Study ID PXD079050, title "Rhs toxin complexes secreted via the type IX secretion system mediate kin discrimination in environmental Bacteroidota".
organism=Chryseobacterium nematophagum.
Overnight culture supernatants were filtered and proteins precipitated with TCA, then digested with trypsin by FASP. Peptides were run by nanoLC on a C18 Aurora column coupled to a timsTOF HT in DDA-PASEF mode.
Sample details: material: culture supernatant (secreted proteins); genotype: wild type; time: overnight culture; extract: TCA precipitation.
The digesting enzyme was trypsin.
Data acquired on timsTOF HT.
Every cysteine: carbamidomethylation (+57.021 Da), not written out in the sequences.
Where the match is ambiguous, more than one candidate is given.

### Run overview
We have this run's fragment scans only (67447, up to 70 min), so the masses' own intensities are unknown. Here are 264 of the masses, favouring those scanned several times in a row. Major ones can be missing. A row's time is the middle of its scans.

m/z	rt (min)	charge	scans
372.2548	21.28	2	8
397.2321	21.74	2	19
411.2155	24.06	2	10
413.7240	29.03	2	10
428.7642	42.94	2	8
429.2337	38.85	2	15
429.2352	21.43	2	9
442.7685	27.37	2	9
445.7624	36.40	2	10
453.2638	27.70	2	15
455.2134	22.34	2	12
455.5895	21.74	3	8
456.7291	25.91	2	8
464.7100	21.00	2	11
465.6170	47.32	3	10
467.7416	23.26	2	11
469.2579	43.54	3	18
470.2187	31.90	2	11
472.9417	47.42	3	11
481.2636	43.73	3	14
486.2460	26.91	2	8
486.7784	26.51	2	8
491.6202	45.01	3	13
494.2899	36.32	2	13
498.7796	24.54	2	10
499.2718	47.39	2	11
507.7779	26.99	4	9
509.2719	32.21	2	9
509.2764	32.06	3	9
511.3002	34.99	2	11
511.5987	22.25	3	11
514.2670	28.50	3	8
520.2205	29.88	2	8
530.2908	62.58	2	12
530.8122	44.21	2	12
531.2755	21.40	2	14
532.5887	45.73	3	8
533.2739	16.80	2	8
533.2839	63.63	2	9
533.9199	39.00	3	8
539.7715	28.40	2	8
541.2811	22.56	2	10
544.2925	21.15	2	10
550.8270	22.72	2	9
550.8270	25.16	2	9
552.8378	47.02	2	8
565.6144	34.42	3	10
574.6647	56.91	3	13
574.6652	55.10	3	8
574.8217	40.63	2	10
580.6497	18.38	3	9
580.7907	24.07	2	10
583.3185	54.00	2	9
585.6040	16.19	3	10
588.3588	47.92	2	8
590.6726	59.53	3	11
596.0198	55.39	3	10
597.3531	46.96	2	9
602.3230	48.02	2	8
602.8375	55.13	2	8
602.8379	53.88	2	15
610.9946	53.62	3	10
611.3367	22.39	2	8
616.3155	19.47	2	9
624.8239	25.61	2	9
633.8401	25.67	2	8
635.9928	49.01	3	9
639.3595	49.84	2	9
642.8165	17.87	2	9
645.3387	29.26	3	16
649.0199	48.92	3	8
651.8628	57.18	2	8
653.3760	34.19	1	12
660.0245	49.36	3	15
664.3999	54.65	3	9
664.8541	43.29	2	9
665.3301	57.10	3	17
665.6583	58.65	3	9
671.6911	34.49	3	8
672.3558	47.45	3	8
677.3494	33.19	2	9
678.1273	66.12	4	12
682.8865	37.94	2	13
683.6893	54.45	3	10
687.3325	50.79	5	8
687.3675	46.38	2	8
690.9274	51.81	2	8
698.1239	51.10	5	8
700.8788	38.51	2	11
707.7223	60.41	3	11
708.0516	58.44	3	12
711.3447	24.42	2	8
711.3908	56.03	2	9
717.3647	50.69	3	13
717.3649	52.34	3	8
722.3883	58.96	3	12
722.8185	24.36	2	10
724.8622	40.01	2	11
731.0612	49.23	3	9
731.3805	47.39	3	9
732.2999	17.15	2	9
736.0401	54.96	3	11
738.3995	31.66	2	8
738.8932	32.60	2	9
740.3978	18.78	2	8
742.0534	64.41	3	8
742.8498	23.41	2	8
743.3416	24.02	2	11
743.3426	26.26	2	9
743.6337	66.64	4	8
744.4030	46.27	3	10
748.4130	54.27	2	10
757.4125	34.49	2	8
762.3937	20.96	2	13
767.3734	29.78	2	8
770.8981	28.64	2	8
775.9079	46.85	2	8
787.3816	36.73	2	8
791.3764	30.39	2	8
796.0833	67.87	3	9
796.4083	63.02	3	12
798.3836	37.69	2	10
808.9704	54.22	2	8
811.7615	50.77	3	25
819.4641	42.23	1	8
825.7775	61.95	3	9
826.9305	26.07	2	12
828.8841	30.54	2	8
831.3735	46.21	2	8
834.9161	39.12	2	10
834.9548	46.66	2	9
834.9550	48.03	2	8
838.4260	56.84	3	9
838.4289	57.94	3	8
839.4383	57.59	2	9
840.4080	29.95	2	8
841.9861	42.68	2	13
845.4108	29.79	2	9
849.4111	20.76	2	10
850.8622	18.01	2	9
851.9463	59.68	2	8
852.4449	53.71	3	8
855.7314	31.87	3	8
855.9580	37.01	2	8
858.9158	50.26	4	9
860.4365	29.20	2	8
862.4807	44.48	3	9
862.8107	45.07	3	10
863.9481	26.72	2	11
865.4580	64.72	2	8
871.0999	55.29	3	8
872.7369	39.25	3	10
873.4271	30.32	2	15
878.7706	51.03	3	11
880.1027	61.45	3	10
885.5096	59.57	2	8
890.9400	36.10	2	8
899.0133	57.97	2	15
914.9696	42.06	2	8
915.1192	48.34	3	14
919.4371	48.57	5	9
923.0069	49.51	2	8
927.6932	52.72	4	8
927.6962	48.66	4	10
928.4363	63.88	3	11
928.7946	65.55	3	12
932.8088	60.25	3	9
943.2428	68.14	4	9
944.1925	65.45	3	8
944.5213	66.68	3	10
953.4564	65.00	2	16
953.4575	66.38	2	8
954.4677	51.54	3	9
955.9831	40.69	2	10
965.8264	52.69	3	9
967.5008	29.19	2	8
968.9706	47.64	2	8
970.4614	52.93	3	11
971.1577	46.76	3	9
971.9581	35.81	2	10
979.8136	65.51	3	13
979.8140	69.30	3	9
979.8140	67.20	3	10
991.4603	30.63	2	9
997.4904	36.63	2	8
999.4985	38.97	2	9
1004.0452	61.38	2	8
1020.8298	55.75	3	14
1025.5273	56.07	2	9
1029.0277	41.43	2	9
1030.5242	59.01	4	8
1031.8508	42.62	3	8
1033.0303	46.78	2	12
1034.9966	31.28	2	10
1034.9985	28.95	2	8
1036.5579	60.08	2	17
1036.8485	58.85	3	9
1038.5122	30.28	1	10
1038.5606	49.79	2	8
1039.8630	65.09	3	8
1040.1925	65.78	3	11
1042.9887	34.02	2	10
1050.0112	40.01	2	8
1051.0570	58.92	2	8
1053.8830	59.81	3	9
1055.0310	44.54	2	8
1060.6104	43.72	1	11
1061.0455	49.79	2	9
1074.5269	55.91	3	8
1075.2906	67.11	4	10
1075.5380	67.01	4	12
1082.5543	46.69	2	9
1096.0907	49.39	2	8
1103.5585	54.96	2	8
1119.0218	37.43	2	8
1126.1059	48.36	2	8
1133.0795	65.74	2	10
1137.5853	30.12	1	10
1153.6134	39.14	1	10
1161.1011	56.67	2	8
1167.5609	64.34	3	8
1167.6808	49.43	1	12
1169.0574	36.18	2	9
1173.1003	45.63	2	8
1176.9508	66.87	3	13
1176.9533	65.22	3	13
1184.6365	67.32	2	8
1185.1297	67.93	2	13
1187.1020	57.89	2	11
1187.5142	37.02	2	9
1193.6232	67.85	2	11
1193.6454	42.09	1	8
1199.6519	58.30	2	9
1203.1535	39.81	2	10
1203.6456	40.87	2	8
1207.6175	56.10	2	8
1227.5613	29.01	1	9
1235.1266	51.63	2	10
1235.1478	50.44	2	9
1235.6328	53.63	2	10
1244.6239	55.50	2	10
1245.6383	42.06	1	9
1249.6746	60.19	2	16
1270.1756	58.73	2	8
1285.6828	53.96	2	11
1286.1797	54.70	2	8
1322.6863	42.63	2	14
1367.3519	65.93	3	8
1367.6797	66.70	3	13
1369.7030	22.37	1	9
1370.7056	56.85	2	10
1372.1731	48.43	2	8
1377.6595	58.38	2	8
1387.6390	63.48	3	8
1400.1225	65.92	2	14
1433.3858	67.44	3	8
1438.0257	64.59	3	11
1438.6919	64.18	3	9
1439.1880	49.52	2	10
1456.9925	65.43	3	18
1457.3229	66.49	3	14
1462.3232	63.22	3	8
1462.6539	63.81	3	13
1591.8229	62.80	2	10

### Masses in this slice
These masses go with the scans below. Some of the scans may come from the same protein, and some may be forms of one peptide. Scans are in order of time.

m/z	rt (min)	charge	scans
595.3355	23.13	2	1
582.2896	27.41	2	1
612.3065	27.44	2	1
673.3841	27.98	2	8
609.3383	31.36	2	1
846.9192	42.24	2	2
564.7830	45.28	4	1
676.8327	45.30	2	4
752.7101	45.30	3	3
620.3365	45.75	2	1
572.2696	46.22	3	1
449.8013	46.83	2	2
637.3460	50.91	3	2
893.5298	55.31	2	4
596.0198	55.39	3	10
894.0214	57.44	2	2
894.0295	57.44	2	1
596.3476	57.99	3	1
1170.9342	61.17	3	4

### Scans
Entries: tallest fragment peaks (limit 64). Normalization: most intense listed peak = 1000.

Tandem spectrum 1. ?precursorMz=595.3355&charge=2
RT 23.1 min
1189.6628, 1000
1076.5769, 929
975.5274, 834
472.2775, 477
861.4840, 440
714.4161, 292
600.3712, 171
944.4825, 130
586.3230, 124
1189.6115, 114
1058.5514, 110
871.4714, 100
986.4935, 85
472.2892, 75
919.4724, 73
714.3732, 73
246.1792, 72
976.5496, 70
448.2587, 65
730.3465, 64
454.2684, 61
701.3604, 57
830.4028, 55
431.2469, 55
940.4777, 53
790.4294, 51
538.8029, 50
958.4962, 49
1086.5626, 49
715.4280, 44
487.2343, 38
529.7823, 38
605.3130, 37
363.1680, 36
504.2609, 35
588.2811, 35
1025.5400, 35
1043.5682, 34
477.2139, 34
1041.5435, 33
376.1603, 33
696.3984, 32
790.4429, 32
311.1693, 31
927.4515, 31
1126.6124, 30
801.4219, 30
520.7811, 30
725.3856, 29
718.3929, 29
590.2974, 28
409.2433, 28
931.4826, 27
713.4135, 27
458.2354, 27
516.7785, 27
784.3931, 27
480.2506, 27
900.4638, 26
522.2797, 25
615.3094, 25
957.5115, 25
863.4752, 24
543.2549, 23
Assignments:
y2 246.1792
b3-H2O 311.1693
int. TNF 363.1680
int. NFN 376.1603
y7++ 431.2469
y4-H2O 454.2684
b4-H2O 458.2354
y4 472.2775
int. TNFN 477.2139
int. NFNK 504.2609
b9++ 522.2797
y9-H2O++ 529.7823
prec-H2O++ 586.3230
b5 590.2974
y5 600.3712
y6-H2O 696.3984
b6-NH3 701.3604
y6 714.4161
b6 718.3929
y7 861.4840
b8-NH3 927.4515
b8 944.4825
y8-H2O 957.5115
y8-NH3 958.4962
y8 975.5274
b9-H2O 1025.5400
b9 1043.5682
y9-H2O 1058.5514
y9 1076.5769
prec 1189.6628
Proposed peptide: ITNFNKPEVK
Confidence: almost certain, 99%
Source protein: Uncharacterized protein (D1631_00710, A0A3M7TK86)

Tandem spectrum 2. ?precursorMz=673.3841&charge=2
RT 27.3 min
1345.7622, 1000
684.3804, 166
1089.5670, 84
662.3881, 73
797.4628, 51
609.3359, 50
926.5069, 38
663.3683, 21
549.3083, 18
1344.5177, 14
Assignments:
b4 549.3083
y11++ 609.3359
b5 662.3881
y7 684.3804
y8 797.4628
y9 926.5069
y10 1089.5670
prec 1345.7622
Proposed peptide: KKYEIPGIGGQR
Confidence: highly likely, 90%
Source protein: 2-oxoglutarate-dependent ethylene/succinate-forming enzyme (D1632_01545, A0A3M7LGM6)

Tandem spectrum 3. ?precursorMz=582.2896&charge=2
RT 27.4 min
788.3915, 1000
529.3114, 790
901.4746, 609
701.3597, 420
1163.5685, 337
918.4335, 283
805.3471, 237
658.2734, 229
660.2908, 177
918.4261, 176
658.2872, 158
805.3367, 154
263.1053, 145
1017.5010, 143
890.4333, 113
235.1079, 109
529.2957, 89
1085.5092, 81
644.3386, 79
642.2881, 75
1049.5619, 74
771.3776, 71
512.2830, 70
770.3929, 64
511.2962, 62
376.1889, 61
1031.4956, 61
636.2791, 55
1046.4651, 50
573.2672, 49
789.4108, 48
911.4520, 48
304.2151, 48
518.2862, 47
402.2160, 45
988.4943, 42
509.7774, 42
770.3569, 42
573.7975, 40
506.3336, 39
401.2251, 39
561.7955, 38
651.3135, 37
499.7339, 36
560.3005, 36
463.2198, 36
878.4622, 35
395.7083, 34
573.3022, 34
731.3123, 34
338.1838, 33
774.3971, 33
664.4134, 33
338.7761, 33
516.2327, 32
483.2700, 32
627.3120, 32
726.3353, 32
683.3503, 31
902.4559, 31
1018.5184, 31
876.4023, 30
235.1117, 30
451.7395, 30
Assignments:
a2 235.1079
b2 263.1053
b3 376.1889
b4 463.2198
y4-H2O 511.2962
y4-NH3 512.2830
y4 529.3114
y5-NH3 627.3120
y5 644.3386
y6-H2O 683.3503
y6 701.3597
y7 788.3915
y8 901.4746
prec 1163.5685
Proposed peptide: DFLSGDPERK
Confidence: almost certain, 99%
Source protein: 2-oxoglutarate-dependent ethylene/succinate-forming enzyme (D1632_01545, A0A3M7LGM6)
Likely interfering peptide: EREQDFLVK (2+), giving y4 506.3336, b6 805.3471, y7 878.4622, b7 918.4335, b8 1017.5010

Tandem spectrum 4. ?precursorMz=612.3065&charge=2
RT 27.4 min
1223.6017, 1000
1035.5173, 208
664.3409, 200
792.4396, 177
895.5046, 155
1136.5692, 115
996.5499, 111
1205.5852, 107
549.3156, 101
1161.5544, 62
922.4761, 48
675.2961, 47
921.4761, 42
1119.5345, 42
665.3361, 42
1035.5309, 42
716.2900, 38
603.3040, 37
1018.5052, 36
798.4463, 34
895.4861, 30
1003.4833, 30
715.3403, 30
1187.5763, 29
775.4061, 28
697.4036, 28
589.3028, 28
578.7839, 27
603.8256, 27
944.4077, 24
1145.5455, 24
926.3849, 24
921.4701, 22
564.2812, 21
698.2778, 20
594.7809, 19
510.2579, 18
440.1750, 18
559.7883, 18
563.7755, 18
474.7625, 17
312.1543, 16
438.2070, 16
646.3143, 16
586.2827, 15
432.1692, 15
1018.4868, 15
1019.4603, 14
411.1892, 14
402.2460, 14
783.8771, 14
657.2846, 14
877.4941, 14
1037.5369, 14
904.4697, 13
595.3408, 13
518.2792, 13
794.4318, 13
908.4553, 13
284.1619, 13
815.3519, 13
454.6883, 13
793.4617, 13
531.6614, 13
Assignments:
y3 402.2460
b4 432.1692
y4 549.3156
y9-H2O++ 559.7883
prec-H2O++ 603.3040
b6-H2O 657.2846
y5 664.3409
b6 675.2961
y6-NH3 775.4061
y6 792.4396
y7 921.4761
y7 M+1 922.4761
y8-NH3 1018.4868
y8 1035.5173
y9-NH3 1119.5345
y9 1136.5692
prec 1223.6017
Proposed peptide: STNEKDFNIR
Confidence: almost certain, 99%
Source protein: Uncharacterized protein (D1631_00710, A0A3M7TK86)

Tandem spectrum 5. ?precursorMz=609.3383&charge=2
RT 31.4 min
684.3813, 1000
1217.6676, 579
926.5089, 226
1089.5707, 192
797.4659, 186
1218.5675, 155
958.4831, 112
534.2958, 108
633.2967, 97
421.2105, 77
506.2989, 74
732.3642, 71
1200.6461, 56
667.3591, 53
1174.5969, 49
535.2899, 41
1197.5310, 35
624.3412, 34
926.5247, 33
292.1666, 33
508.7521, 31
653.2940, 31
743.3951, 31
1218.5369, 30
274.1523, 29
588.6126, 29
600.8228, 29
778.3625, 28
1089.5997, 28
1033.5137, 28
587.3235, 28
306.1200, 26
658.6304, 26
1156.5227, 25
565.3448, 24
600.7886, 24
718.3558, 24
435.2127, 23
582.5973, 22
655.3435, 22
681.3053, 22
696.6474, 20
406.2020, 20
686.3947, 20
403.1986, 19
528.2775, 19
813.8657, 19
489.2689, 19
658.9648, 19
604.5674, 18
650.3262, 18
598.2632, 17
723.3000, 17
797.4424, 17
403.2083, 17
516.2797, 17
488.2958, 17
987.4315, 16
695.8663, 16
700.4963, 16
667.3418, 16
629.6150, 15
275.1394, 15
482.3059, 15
Relative to scan 2, this peptide measures about 128.09 Da lighter. Recurring here: that scan's y7, y8, y9 and y10. Moved by the same mass: that scan's b4 to 421.2105 (b3 here), b5 to 534.2958 (b4 here).
Assignments:
b2-H2O 274.1523
b2-NH3 275.1394
b2 292.1666
b3-H2O 403.1986
int. YEI 406.2020
b3 421.2105
a4 506.2989
b4-H2O 516.2797
b4 534.2958
y6 587.3235
prec-NH3++ 600.8228
y7-NH3 667.3591
y7 684.3813
y8 797.4659
y9 926.5089
y10 1089.5707
prec 1217.6676
Proposed peptide: KYEIPGIGGQR
Confidence: almost certain, 99%
Source protein: 2-oxoglutarate-dependent ethylene/succinate-forming enzyme (D1632_01545, A0A3M7LGM6)

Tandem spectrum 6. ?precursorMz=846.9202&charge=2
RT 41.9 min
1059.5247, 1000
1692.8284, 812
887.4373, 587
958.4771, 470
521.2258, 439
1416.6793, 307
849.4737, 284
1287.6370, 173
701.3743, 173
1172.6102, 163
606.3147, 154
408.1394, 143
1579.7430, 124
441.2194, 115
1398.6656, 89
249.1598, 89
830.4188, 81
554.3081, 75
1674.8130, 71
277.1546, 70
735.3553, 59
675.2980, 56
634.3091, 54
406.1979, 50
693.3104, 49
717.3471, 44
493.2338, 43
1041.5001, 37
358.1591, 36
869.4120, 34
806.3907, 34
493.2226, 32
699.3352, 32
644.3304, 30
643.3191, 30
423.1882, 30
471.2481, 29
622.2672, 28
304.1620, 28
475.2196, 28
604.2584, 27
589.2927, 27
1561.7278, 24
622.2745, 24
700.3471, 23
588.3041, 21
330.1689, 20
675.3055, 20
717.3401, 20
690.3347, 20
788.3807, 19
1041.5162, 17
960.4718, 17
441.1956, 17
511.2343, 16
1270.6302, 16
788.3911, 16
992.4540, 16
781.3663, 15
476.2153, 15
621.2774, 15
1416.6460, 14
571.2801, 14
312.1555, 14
Assignments:
a2 249.1598
b2 277.1546
y2 304.1620
int. DIT-H2O 312.1555
int. DIT 330.1689
int. EDI 358.1591
b3 406.1979
int. YED 408.1394
y3 441.2194
a4 493.2338
b4 521.2258
y4 554.3081
a5 606.3147
b5 634.3091
y5 701.3743
b6-H2O 717.3471
b6 735.3553
y13-H2O++ 781.3663
b7-H2O 788.3807
b7 806.3907
y6 830.4188
y7 887.4373
y8 958.4771
b9 992.4540
y9-H2O 1041.5162
y9 1059.5247
y10 1172.6102
y11 1287.6370
y12-H2O 1398.6656
y12 1416.6793
y13-H2O 1561.7278
y13 1579.7430
prec 1692.8284
Proposed peptide: LYEDITAGEFLHER
Confidence: almost certain, 99%
Source protein: 2-oxoglutarate-dependent ethylene/succinate-forming enzyme (D1632_01545, A0A3M7LGM6)

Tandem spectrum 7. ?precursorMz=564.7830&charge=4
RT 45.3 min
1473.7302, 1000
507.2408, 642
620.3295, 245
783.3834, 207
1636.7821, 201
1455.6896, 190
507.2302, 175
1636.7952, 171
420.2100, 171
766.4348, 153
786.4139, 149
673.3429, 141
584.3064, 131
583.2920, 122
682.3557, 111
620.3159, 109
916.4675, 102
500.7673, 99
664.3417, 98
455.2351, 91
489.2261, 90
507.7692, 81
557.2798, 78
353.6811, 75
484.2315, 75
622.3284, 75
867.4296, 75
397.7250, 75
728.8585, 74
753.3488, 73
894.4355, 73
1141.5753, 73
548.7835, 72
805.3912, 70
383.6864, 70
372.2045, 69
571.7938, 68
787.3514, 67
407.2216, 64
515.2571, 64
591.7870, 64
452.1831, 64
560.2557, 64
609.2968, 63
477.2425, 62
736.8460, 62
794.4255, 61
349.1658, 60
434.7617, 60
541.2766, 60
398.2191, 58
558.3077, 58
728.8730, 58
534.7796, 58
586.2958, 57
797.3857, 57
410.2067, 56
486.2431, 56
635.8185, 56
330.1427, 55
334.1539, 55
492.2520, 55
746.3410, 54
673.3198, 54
Assignments:
int. FW 334.1539
y3 349.1658
y7-NH3++ 383.6864
y4 420.2100
y5-H2O 489.2261
y5 507.2408
y6 620.3295
b10-H2O++ 635.8185
b11-H2O++ 664.3417
b11++ 673.3429
b12-NH3++ 728.8585
y7 783.3834
y8-NH3 894.4355
b9 1141.5753
b12-H2O 1455.6896
b12 1473.7302
b13 1636.7952
Proposed peptide: KGDLKEFWHFGQYLSADSK
Confidence: highly likely, 90%
Source protein: 2-oxoglutarate-dependent ethylene/succinate-forming enzyme (D1632_01545, A0A3M7LGM6)

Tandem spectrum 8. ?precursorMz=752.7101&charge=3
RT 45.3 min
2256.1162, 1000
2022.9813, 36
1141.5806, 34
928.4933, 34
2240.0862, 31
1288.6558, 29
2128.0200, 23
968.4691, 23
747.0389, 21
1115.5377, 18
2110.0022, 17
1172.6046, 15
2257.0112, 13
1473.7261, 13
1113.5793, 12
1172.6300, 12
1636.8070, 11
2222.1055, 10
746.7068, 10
The same neutral mass as scan 7, at another charge and at about the same time. The peaks in common include scan 7's b9, b12 and b13.
Assignments:
prec-H2O+++ 746.7068
prec-NH3+++ 747.0389
y9 968.4691
a9 1113.5793
y10 1115.5377
b9 1141.5806
b10 1288.6558
b12 1473.7261
b13 1636.8070
b17 2022.9813
b18 2110.0022
y18 2128.0200
prec 2256.1162
Proposed peptide: KGDLKEFWHFGQYLSADSK
Confidence: highly likely, 90%
Source protein: 2-oxoglutarate-dependent ethylene/succinate-forming enzyme (D1632_01545, A0A3M7LGM6)

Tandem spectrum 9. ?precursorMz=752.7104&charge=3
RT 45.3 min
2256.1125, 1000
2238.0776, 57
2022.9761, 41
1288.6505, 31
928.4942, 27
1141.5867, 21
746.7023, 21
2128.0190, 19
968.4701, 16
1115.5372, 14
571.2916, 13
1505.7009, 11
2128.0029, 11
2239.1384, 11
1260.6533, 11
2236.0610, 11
Same precursor as scan 8 and at about the same time. The peaks in common include that scan's b9, b10, b17, y9, y10 and y18.
Assignments:
b9++ 571.2916
prec-H2O+++ 746.7023
y9 968.4701
y10 1115.5372
b9 1141.5867
a10 1260.6533
b10 1288.6505
b17 2022.9761
y18 2128.0190
prec 2256.1125
Proposed peptide: KGDLKEFWHFGQYLSADSK
Confidence: about even, 60%
Other contenders: something else - about even, 40%
Source protein: 2-oxoglutarate-dependent ethylene/succinate-forming enzyme (D1632_01545, A0A3M7LGM6), if the peptide is right

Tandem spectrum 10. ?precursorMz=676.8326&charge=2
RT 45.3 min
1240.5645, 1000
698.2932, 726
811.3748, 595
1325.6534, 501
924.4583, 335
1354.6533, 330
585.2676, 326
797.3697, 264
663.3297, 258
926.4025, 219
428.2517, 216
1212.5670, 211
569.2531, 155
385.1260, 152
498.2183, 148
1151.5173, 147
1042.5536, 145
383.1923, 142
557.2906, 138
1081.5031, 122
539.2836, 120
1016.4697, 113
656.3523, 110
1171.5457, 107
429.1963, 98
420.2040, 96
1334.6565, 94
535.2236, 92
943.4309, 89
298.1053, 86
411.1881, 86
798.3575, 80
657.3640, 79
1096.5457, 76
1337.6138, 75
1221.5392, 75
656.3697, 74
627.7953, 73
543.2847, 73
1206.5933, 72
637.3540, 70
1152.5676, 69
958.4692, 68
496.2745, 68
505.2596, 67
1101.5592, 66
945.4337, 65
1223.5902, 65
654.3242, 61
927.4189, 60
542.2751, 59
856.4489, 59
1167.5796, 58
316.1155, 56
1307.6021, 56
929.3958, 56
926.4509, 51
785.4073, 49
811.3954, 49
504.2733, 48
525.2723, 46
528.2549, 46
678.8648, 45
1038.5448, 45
Assignments:
b3-H2O 298.1053
b3 316.1155
b4-H2O 411.1881
y4 420.2040
b4 429.1963
y5 535.2236
b5 542.2751
b6-H2O 637.3540
y6 698.2932
y7 811.3748
y8 924.4583
y10 1152.5676
y11-NH3 1206.5933
y11 1223.5902
Proposed peptide: EADIILYDMGGR
Confidence: almost certain, 99%
Source protein: T9SS C-terminal target domain-containing protein (D1632_15385, A0A3M7L8L5)

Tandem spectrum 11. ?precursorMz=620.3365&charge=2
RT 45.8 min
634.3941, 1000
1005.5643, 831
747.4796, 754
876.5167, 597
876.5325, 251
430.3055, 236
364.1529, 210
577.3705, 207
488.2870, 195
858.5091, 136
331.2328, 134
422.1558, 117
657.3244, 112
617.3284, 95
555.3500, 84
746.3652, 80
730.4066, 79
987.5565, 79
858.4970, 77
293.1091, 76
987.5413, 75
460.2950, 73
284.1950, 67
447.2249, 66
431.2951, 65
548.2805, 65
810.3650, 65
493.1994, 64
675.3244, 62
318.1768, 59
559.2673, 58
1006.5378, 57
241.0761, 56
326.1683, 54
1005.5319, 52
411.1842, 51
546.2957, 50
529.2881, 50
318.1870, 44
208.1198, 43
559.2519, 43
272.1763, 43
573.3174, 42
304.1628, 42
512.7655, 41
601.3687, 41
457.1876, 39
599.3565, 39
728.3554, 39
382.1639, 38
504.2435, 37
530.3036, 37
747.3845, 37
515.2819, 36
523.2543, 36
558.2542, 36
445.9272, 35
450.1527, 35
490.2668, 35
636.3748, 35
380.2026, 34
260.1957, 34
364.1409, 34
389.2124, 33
Assignments:
y2 260.1957
int. VAL 284.1950
y3 331.2328
b3 364.1529
int. YEE 422.1558
y4 430.3055
int. EIGF 447.2249
b4 493.1994
y5 577.3705
y6 634.3941
y7 747.4796
b7 810.3650
y8-H2O 858.5091
y8 876.5167
y9-H2O 987.5565
y9 1005.5643
Proposed peptide: AYEEIGFVALK
Confidence: almost certain, 99%
Source protein: 2-oxoglutarate-dependent ethylene/succinate-forming enzyme (D1632_01545, A0A3M7LGM6)

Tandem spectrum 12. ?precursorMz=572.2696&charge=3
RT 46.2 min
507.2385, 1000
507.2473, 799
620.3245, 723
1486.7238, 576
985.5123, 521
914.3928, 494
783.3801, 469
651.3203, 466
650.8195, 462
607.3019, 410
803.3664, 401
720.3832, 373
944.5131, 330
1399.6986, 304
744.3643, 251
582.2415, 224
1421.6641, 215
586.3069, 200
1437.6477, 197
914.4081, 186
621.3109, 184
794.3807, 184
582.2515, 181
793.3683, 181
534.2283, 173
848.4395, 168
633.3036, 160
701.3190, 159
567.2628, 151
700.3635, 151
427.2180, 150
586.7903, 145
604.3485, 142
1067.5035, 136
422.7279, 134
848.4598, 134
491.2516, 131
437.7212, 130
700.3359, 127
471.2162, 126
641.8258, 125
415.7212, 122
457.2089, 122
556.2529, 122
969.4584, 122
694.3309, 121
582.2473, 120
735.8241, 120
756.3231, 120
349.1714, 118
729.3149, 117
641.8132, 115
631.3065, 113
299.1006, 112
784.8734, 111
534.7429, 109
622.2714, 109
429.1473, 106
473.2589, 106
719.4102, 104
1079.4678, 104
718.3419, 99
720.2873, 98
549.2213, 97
Against scan 7, this peptide measures about 541.32 Da lighter. Shared peaks include that scan's y3, y5, y6 and y7.
Assignments:
y3 349.1714
y5 507.2385
b4-H2O 582.2473
y6 620.3245
b5-H2O 729.3149
y7 783.3801
y13-NH3++ 784.8734
y13++ 793.3683
b7-H2O 914.3928
y12-NH3 1421.6641
Proposed peptide: EFWHFGQYLSADSK
Confidence: highly likely, 90%
Source protein: 2-oxoglutarate-dependent ethylene/succinate-forming enzyme (D1632_01545, A0A3M7LGM6)
Likely interfering peptide: DNSVEWHQIMMAVR (3+), giving y5 607.3019, y6 720.3832, y7 848.4395, y11 1399.6986, y12 1486.7238

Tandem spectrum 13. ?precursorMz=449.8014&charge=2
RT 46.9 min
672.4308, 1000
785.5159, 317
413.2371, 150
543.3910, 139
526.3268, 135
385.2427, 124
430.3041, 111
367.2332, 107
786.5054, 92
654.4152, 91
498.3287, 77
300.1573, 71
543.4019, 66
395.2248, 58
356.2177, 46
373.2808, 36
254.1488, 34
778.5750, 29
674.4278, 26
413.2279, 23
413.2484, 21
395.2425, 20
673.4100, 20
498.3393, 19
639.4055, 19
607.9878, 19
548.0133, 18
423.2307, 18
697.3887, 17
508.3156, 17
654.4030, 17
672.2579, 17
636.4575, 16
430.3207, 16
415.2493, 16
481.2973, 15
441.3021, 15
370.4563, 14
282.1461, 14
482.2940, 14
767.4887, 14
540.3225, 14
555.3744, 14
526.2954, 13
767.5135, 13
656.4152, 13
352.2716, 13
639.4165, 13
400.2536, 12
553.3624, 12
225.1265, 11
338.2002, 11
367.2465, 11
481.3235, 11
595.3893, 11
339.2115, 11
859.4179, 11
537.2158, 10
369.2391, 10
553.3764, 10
Assignments:
int. ELG-H2O 282.1461
int. ELG 300.1573
b3 356.2177
y3 373.2808
y4 430.3041
a5 498.3287
b5-H2O 508.3156
b5 526.3268
y5 543.3910
b6 639.4055
y6-H2O 654.4152
y6 672.4308
y7-H2O 767.5135
y7 785.5159
Proposed peptide: LIELGLIK
Confidence: almost certain, 99%
Source protein: 2-oxoglutarate-dependent ethylene/succinate-forming enzyme (D1632_01545, A0A3M7LGM6)

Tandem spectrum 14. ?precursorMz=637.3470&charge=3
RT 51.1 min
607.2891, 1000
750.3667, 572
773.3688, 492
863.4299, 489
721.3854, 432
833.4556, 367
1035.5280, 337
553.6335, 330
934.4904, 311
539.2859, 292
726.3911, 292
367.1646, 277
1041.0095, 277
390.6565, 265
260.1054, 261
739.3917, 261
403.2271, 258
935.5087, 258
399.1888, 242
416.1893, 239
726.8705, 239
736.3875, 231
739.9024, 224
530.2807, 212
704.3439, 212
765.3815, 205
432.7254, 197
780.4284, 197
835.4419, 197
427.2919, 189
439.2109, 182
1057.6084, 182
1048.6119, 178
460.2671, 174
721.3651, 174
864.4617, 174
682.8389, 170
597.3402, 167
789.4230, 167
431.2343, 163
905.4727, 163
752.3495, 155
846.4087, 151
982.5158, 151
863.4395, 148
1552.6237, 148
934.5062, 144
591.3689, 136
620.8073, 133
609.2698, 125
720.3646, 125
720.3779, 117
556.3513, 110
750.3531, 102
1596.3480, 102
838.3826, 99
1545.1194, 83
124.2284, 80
Assignments:
b8-NH3++ 367.1646
y4 403.2271
int. LLM[Oxidation]G 431.2343
b11-H2O++ 530.2807
b11++ 539.2859
y6 607.2891
y7 720.3646
b8 750.3531
y15++ 780.4284
y8 833.4556
a9 835.4419
b9-NH3 846.4087
b9 863.4395
y9 934.5062
Proposed peptide: AAAHGDINLITLLM[Oxidation]GAQGK
Confidence: highly likely, 90%
Source protein: 2-oxoglutarate-dependent ethylene/succinate-forming enzyme (D1632_01545, A0A3M7LGM6)

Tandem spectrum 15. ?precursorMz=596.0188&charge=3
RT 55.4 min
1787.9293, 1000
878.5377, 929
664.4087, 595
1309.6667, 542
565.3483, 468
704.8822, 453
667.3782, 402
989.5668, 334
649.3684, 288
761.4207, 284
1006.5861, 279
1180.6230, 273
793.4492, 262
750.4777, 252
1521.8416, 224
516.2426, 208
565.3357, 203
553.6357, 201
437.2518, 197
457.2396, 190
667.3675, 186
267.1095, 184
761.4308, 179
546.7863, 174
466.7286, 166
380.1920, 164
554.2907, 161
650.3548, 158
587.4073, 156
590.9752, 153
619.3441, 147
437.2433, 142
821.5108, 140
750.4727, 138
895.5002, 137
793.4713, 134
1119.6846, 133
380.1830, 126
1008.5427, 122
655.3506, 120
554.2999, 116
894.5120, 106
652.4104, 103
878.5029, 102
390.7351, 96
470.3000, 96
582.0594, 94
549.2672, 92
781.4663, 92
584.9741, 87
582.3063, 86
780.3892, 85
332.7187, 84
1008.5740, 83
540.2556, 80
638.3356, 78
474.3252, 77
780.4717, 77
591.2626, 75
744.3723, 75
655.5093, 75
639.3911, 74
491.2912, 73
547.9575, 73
Assignments:
b4 457.2396
y4 474.3252
b5 554.2907
y5 587.4073
b6-H2O 649.3684
b6-NH3 650.3548
b6 667.3782
y6 750.4777
b7 780.4717
y7 821.5108
y8 878.5377
y9-NH3 989.5668
y9 1006.5861
y10 1119.6846
Proposed peptide: INTQPLIQGAYLITIK
Confidence: almost certain, 99%
Source protein: T9SS C-terminal target domain-containing protein (D1632_15385, A0A3M7L8L5)
Likely interfering peptide: EHLVEATNTEVKVYR (3+), giving b2 267.1095, b3 380.1920, y3 437.2518, y4 565.3483, y5 664.4087, b7 780.3892, y8 1008.5427, y10 1180.6230, y11 1309.6667

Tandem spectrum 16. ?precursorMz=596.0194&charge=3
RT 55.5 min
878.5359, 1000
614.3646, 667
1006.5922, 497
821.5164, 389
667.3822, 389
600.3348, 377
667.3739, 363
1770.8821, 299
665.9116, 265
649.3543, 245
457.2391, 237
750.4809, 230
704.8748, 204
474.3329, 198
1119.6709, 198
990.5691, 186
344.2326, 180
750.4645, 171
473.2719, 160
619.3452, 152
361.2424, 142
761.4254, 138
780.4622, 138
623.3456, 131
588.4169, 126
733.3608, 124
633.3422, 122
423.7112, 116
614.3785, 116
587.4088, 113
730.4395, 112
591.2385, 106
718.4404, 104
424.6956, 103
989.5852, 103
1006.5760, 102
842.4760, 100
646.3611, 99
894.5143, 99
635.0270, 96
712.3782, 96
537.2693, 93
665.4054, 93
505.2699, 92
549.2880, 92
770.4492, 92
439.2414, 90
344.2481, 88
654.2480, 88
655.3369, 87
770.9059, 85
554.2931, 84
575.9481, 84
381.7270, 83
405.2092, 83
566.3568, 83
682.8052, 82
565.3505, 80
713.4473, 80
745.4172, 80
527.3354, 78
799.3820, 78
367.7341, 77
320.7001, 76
The same precursor as scan 15 and at about the same time. Shared peaks include that scan's b7, y4, y5, y6, y7, y8, y9 and y10.
Assignments:
y3 361.2424
b4 457.2391
y4 474.3329
b5-NH3 537.2693
b5 554.2931
y5 587.4088
b6-H2O 649.3543
y12++ 665.4054
b6 667.3739
y6 750.4809
b7 780.4622
y7 821.5164
y8 878.5359
y9-NH3 989.5852
y9 1006.5922
y10 1119.6709
Proposed peptide: INTQPLIQGAYLITIK
Confidence: almost certain, 99%
Source protein: T9SS C-terminal target domain-containing protein (D1632_15385, A0A3M7L8L5)

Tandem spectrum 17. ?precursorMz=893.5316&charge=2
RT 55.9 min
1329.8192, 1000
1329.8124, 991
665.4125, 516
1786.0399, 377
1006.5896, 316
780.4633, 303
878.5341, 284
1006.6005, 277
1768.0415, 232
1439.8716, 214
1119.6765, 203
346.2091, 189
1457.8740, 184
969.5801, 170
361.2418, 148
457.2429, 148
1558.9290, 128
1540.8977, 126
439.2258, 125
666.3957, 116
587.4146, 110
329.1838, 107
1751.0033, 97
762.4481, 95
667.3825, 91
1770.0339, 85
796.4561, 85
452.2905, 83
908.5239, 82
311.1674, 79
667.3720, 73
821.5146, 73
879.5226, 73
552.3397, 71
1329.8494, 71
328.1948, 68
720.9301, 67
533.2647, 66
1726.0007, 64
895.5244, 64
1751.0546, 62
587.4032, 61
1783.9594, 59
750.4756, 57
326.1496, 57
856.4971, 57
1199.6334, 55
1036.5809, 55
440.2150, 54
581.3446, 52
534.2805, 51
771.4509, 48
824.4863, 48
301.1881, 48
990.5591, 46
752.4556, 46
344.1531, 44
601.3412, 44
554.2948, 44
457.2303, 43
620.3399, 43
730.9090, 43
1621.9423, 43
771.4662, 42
Same neutral mass as scan 16, in a different charge state and at about the same time. Shared peaks include scan 16's y3, y5, y6, y7, y8, y9, y10 and y12++.
Assignments:
a3 301.1881
b3-H2O 311.1674
b3 329.1838
y3 361.2418
b4-H2O 439.2258
b4-NH3 440.2150
int. QPLI 452.2905
b4 457.2429
b5 554.2948
y5 587.4146
y12++ 665.4125
b6 667.3825
y13-NH3++ 720.9301
y6 750.4756
b7-H2O 762.4481
y14-NH3++ 771.4509
b7 780.4633
y7 821.5146
y8 878.5341
b8 908.5239
y9 1006.5896
b10 1036.5809
y10 1119.6765
b11 1199.6334
y12 1329.8124
y13-H2O 1439.8716
y13 1457.8740
y14-H2O 1540.8977
y14 1558.9290
b15-H2O 1621.9423
prec 1786.0399
Proposed peptide: INTQPLIQGAYLITIK
Confidence: almost certain, 99%
Source protein: T9SS C-terminal target domain-containing protein (D1632_15385, A0A3M7L8L5)

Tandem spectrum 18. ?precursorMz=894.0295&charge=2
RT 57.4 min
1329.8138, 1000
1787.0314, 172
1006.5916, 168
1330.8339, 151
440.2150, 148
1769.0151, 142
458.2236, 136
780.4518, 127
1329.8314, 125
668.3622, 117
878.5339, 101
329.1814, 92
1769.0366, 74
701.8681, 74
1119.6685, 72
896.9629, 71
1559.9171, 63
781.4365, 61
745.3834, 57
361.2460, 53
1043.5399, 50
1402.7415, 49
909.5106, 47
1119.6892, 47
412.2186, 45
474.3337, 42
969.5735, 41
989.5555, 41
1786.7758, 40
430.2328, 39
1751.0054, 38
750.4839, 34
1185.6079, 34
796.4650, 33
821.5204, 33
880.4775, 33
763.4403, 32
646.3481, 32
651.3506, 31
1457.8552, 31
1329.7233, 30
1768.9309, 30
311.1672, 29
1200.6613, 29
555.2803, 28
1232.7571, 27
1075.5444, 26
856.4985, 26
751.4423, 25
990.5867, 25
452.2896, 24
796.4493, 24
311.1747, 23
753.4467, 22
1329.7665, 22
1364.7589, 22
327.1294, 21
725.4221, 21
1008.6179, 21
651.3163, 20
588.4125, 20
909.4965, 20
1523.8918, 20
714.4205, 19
Compared with scan 17, the neutral mass is about 1.00 Da heavier. Recurring here: that scan's b3, y3, y6, y7, y8, y9, y10 and y12. Moved by the same mass: scan 17's b5 to 555.2803, b6 to 668.3622, b8 to 909.5106, y14 to 1559.9171.
Assignments:
b3-H2O 311.1747
b3 329.1814
y3 361.2460
a4 430.2328
b4-H2O 440.2150
int. PLIQ 452.2896
b4 458.2236
y4 474.3337
b5 555.2803
b6 668.3622
y6 750.4839
a7 753.4467
b7-H2O 763.4403
y14++ 780.4518
b7 781.4365
y7 821.5204
y8 878.5339
b8 909.5106
y9-NH3 989.5555
y9 1006.5916
y10 1119.6685
y11 1232.7571
y12 1329.8138
y14 1559.9171
prec 1787.0314
Proposed peptide: INTQ[Deamidated]PLIQGAYLITIK
Confidence: almost certain, 99%
Source protein: T9SS C-terminal target domain-containing protein (D1632_15385, A0A3M7L8L5)

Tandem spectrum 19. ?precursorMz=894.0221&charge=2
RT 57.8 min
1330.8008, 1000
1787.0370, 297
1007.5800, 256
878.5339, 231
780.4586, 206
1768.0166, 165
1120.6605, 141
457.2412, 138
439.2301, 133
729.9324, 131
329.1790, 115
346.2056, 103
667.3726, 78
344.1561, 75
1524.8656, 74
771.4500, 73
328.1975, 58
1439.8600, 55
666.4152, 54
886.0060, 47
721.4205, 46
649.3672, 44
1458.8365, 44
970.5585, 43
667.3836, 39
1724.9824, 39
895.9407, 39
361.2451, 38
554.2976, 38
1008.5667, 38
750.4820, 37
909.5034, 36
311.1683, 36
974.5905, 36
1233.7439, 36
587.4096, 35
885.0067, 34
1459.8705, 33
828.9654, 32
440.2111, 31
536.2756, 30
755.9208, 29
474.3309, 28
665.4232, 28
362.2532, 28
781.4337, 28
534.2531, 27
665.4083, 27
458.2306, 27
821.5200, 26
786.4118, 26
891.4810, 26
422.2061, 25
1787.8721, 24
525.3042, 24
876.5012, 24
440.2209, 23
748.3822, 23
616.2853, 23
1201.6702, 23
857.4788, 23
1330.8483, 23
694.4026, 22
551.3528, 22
The same precursor as scan 18 and at about the same time. A modification may sit on another residue here, which would move the fragments between the two sites. Recurring here: scan 18's b3, b8, y3, y4, y6, y7 and y8.
Assignments:
b3-H2O 311.1683
b3 329.1790
int. NTQ 344.1561
y3 361.2451
b4-H2O 439.2301
b4-NH3 440.2111
b4 457.2412
y4 474.3309
b5-H2O 536.2756
b5 554.2976
y5 587.4096
b6-H2O 649.3672
b6 667.3726
y13-NH3++ 721.4205
y13++ 729.9324
y6 750.4820
y14-H2O++ 771.4500
b7 780.4586
y7 821.5200
y15-NH3++ 828.9654
y8 878.5339
prec-H2O++ 885.0067
b8-H2O 891.4810
b8 909.5034
y9 1007.5800
y10 1120.6605
y11 1233.7439
y12 1330.8008
y13 1458.8365
prec 1787.0370
Proposed peptide: INTQPLIQ[Deamidated]GAYLITIK
Confidence: almost certain, 99%
Source protein: T9SS C-terminal target domain-containing protein (D1632_15385, A0A3M7L8L5)

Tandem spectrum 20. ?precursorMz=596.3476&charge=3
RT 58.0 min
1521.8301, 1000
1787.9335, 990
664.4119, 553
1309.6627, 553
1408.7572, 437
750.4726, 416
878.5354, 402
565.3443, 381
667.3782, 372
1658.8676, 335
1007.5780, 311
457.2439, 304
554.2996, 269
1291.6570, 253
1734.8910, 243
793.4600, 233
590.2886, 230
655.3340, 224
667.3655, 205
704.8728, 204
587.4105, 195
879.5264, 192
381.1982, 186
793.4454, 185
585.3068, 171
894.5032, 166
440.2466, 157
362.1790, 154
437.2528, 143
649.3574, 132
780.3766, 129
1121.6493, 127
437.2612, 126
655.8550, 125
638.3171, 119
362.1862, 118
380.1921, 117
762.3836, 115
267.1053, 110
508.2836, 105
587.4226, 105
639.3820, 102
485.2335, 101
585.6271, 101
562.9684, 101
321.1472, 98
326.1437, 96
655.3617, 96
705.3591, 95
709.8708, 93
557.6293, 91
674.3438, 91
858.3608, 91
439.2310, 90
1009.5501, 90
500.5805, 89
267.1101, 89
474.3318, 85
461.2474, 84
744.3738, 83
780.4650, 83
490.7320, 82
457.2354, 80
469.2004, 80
The same neutral mass as scan 19, at another charge and at about the same time. The peaks in common include that scan's b5, b6, b7, y4, y5, y6, y8 and y9.
Assignments:
b4-H2O 439.2310
b4 457.2439
y4 474.3318
b5 554.2996
y5 587.4105
a6 639.3820
b6-H2O 649.3574
b6 667.3782
y6 750.4726
b7 780.4650
y8 878.5354
y9 1007.5780
b13-H2O 1408.7572
Proposed peptide: INTQPLIQ[Deamidated]GAYLITIK
Confidence: almost certain, 98%
Source protein: T9SS C-terminal target domain-containing protein (D1632_15385, A0A3M7L8L5)

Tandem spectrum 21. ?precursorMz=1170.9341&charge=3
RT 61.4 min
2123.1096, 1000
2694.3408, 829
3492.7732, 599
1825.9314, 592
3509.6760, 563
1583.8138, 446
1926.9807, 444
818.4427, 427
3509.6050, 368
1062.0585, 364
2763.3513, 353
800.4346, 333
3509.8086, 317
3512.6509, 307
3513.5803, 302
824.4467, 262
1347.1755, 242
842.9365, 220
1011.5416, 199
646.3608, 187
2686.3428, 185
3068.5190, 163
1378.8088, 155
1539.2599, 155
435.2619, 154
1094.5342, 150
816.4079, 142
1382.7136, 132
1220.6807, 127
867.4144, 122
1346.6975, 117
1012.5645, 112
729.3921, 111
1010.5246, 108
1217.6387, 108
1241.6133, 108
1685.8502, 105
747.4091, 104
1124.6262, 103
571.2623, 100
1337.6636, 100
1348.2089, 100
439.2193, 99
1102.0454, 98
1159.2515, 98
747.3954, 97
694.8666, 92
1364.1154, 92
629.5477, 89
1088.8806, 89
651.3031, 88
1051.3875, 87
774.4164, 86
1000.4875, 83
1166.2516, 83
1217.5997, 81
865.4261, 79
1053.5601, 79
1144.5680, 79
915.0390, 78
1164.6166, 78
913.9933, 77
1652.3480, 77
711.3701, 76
Assignments:
b6 646.3608
y6 711.3701
b7-H2O 729.3921
b7 747.4091
b8-H2O 800.4346
b8 818.4427
y7 824.4467
y8 1010.5246
y19-NH3++ 1053.5601
y19++ 1062.0585
y25++ 1347.1755
y26++ 1382.7136
b17 1685.8502
y16 1825.9314
y17 1926.9807
y19 2123.1096
Proposed peptide: NITLGFTAPTEAGN[Deamidated]PVTPTTSNTTLWLNYSSIK
Confidence: about even, 45%
Other contenders: NITLGFTAPTEAGNPVTPTTSNTTLWLNYSSIK at M+1 - less likely, 30%; something else - less likely, 25%
The 1 Da shift has two readings: isotope or deamidation.
Source protein: Uncharacterized protein (D1632_18075, A0A3M7L8E3), if the peptide is right

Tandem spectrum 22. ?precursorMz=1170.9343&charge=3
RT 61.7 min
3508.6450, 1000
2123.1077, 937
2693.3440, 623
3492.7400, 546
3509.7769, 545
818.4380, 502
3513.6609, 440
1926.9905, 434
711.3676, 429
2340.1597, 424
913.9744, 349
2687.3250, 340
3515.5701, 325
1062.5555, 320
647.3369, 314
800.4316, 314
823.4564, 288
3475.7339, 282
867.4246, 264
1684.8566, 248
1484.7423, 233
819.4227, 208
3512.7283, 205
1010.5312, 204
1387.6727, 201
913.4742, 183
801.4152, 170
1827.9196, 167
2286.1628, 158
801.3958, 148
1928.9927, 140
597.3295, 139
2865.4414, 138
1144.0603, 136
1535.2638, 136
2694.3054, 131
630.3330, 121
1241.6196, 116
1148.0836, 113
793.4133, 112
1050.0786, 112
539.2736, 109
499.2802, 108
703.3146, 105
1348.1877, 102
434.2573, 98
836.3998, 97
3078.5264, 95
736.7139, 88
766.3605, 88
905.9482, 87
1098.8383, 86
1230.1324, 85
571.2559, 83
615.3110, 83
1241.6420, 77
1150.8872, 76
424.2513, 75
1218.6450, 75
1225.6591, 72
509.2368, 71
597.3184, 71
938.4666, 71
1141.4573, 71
Assignments:
b4-H2O 424.2513
y4 434.2573
y5 597.3295
y6 711.3676
b8-H2O 800.4316
b8-NH3 801.4152
b8 818.4380
y16++ 913.4742
y16++ M+1 913.9744
y8 1010.5312
y21++ 1148.0836
y29++ 1535.2638
y17 1926.9905
y19 2123.1077
b26 2687.3250
y25 2693.3440
y27 2865.4414
Proposed peptide: NITLGFTAPTEAGN[Deamidated]PVTPTTSNTTLWLNYSSIK
Confidence: about even, 40%
Other contenders: NITLGFTAPTEAGNPVTPTTSN[Deamidated]TTLWLNYSSIK - less likely, 20%; NITLGFTAPTEAGNPVTPTTSNTTLWLNYSSIK at M+1 - less likely, 15%; something else - less likely, 25%
Source protein: Uncharacterized protein (D1632_18075, A0A3M7L8E3), if the peptide is right

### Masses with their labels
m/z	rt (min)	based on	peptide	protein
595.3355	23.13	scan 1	ITNFNKPEVK	Uncharacterized protein (A0A3M7TK86)
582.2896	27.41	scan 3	DFLSGDPERK	2-oxoglutarate-dependent ethylene/succinate-forming enzyme (A0A3M7LGM6)
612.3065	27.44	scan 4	STNEKDFNIR	Uncharacterized protein (A0A3M7TK86)
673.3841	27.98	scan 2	KKYEIPGIGGQR	2-oxoglutarate-dependent ethylene/succinate-forming enzyme (A0A3M7LGM6)
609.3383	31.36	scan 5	KYEIPGIGGQR	2-oxoglutarate-dependent ethylene/succinate-forming enzyme (A0A3M7LGM6)
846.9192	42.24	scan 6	LYEDITAGEFLHER	2-oxoglutarate-dependent ethylene/succinate-forming enzyme (A0A3M7LGM6)
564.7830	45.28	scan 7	KGDLKEFWHFGQYLSADSK	2-oxoglutarate-dependent ethylene/succinate-forming enzyme (A0A3M7LGM6)
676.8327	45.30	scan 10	EADIILYDMGGR	T9SS C-terminal target domain-containing protein (A0A3M7L8L5)
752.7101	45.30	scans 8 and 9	KGDLKEFWHFGQYLSADSK	2-oxoglutarate-dependent ethylene/succinate-forming enzyme (A0A3M7LGM6)
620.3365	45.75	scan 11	AYEEIGFVALK	2-oxoglutarate-dependent ethylene/succinate-forming enzyme (A0A3M7LGM6)
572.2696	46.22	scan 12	EFWHFGQYLSADSK	2-oxoglutarate-dependent ethylene/succinate-forming enzyme (A0A3M7LGM6)
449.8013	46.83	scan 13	LIELGLIK	2-oxoglutarate-dependent ethylene/succinate-forming enzyme (A0A3M7LGM6)
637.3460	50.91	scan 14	AAAHGDINLITLLM[Oxidation]GAQGK	2-oxoglutarate-dependent ethylene/succinate-forming enzyme (A0A3M7LGM6)
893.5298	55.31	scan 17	INTQPLIQGAYLITIK	T9SS C-terminal target domain-containing protein (A0A3M7L8L5)
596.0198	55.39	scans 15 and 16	INTQPLIQGAYLITIK	T9SS C-terminal target domain-containing protein (A0A3M7L8L5)
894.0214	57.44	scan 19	INTQPLIQ[Deamidated]GAYLITIK	T9SS C-terminal target domain-containing protein (A0A3M7L8L5)
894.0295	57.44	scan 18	INTQ[Deamidated]PLIQGAYLITIK	T9SS C-terminal target domain-containing protein (A0A3M7L8L5)
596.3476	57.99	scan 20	INTQPLIQ[Deamidated]GAYLITIK	T9SS C-terminal target domain-containing protein (A0A3M7L8L5)
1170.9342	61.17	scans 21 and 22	NITLGFTAPTEAGN[Deamidated]PVTPTTSNTTLWLNYSSIK (only a guess)	Uncharacterized protein (A0A3M7L8E3), if the peptide is right

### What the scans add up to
- Scans 1 and 4: 2 peptides of Uncharacterized protein (D1631_00710, A0A3M7TK86). These scans cover residues 104-113 and 117-126 of its 178 residues.
- Scans 2, 3, 5, 6, 7, 8, 11, 12, 13 and 14: 9 peptides of 2-oxoglutarate-dependent ethylene/succinate-forming enzyme (D1632_01545, A0A3M7LGM6). These scans cover residues 11-20, 30-40, 68-79, 94-112, 191-209 and 294-315 of its 316 residues. Scan 9 may belong here too.
- Scans 10, 15, 16, 17, 18, 19 and 20: 2 peptides of T9SS C-terminal target domain-containing protein (D1632_15385, A0A3M7L8L5). These scans cover residues 460-471 and 485-500 of its 514 residues.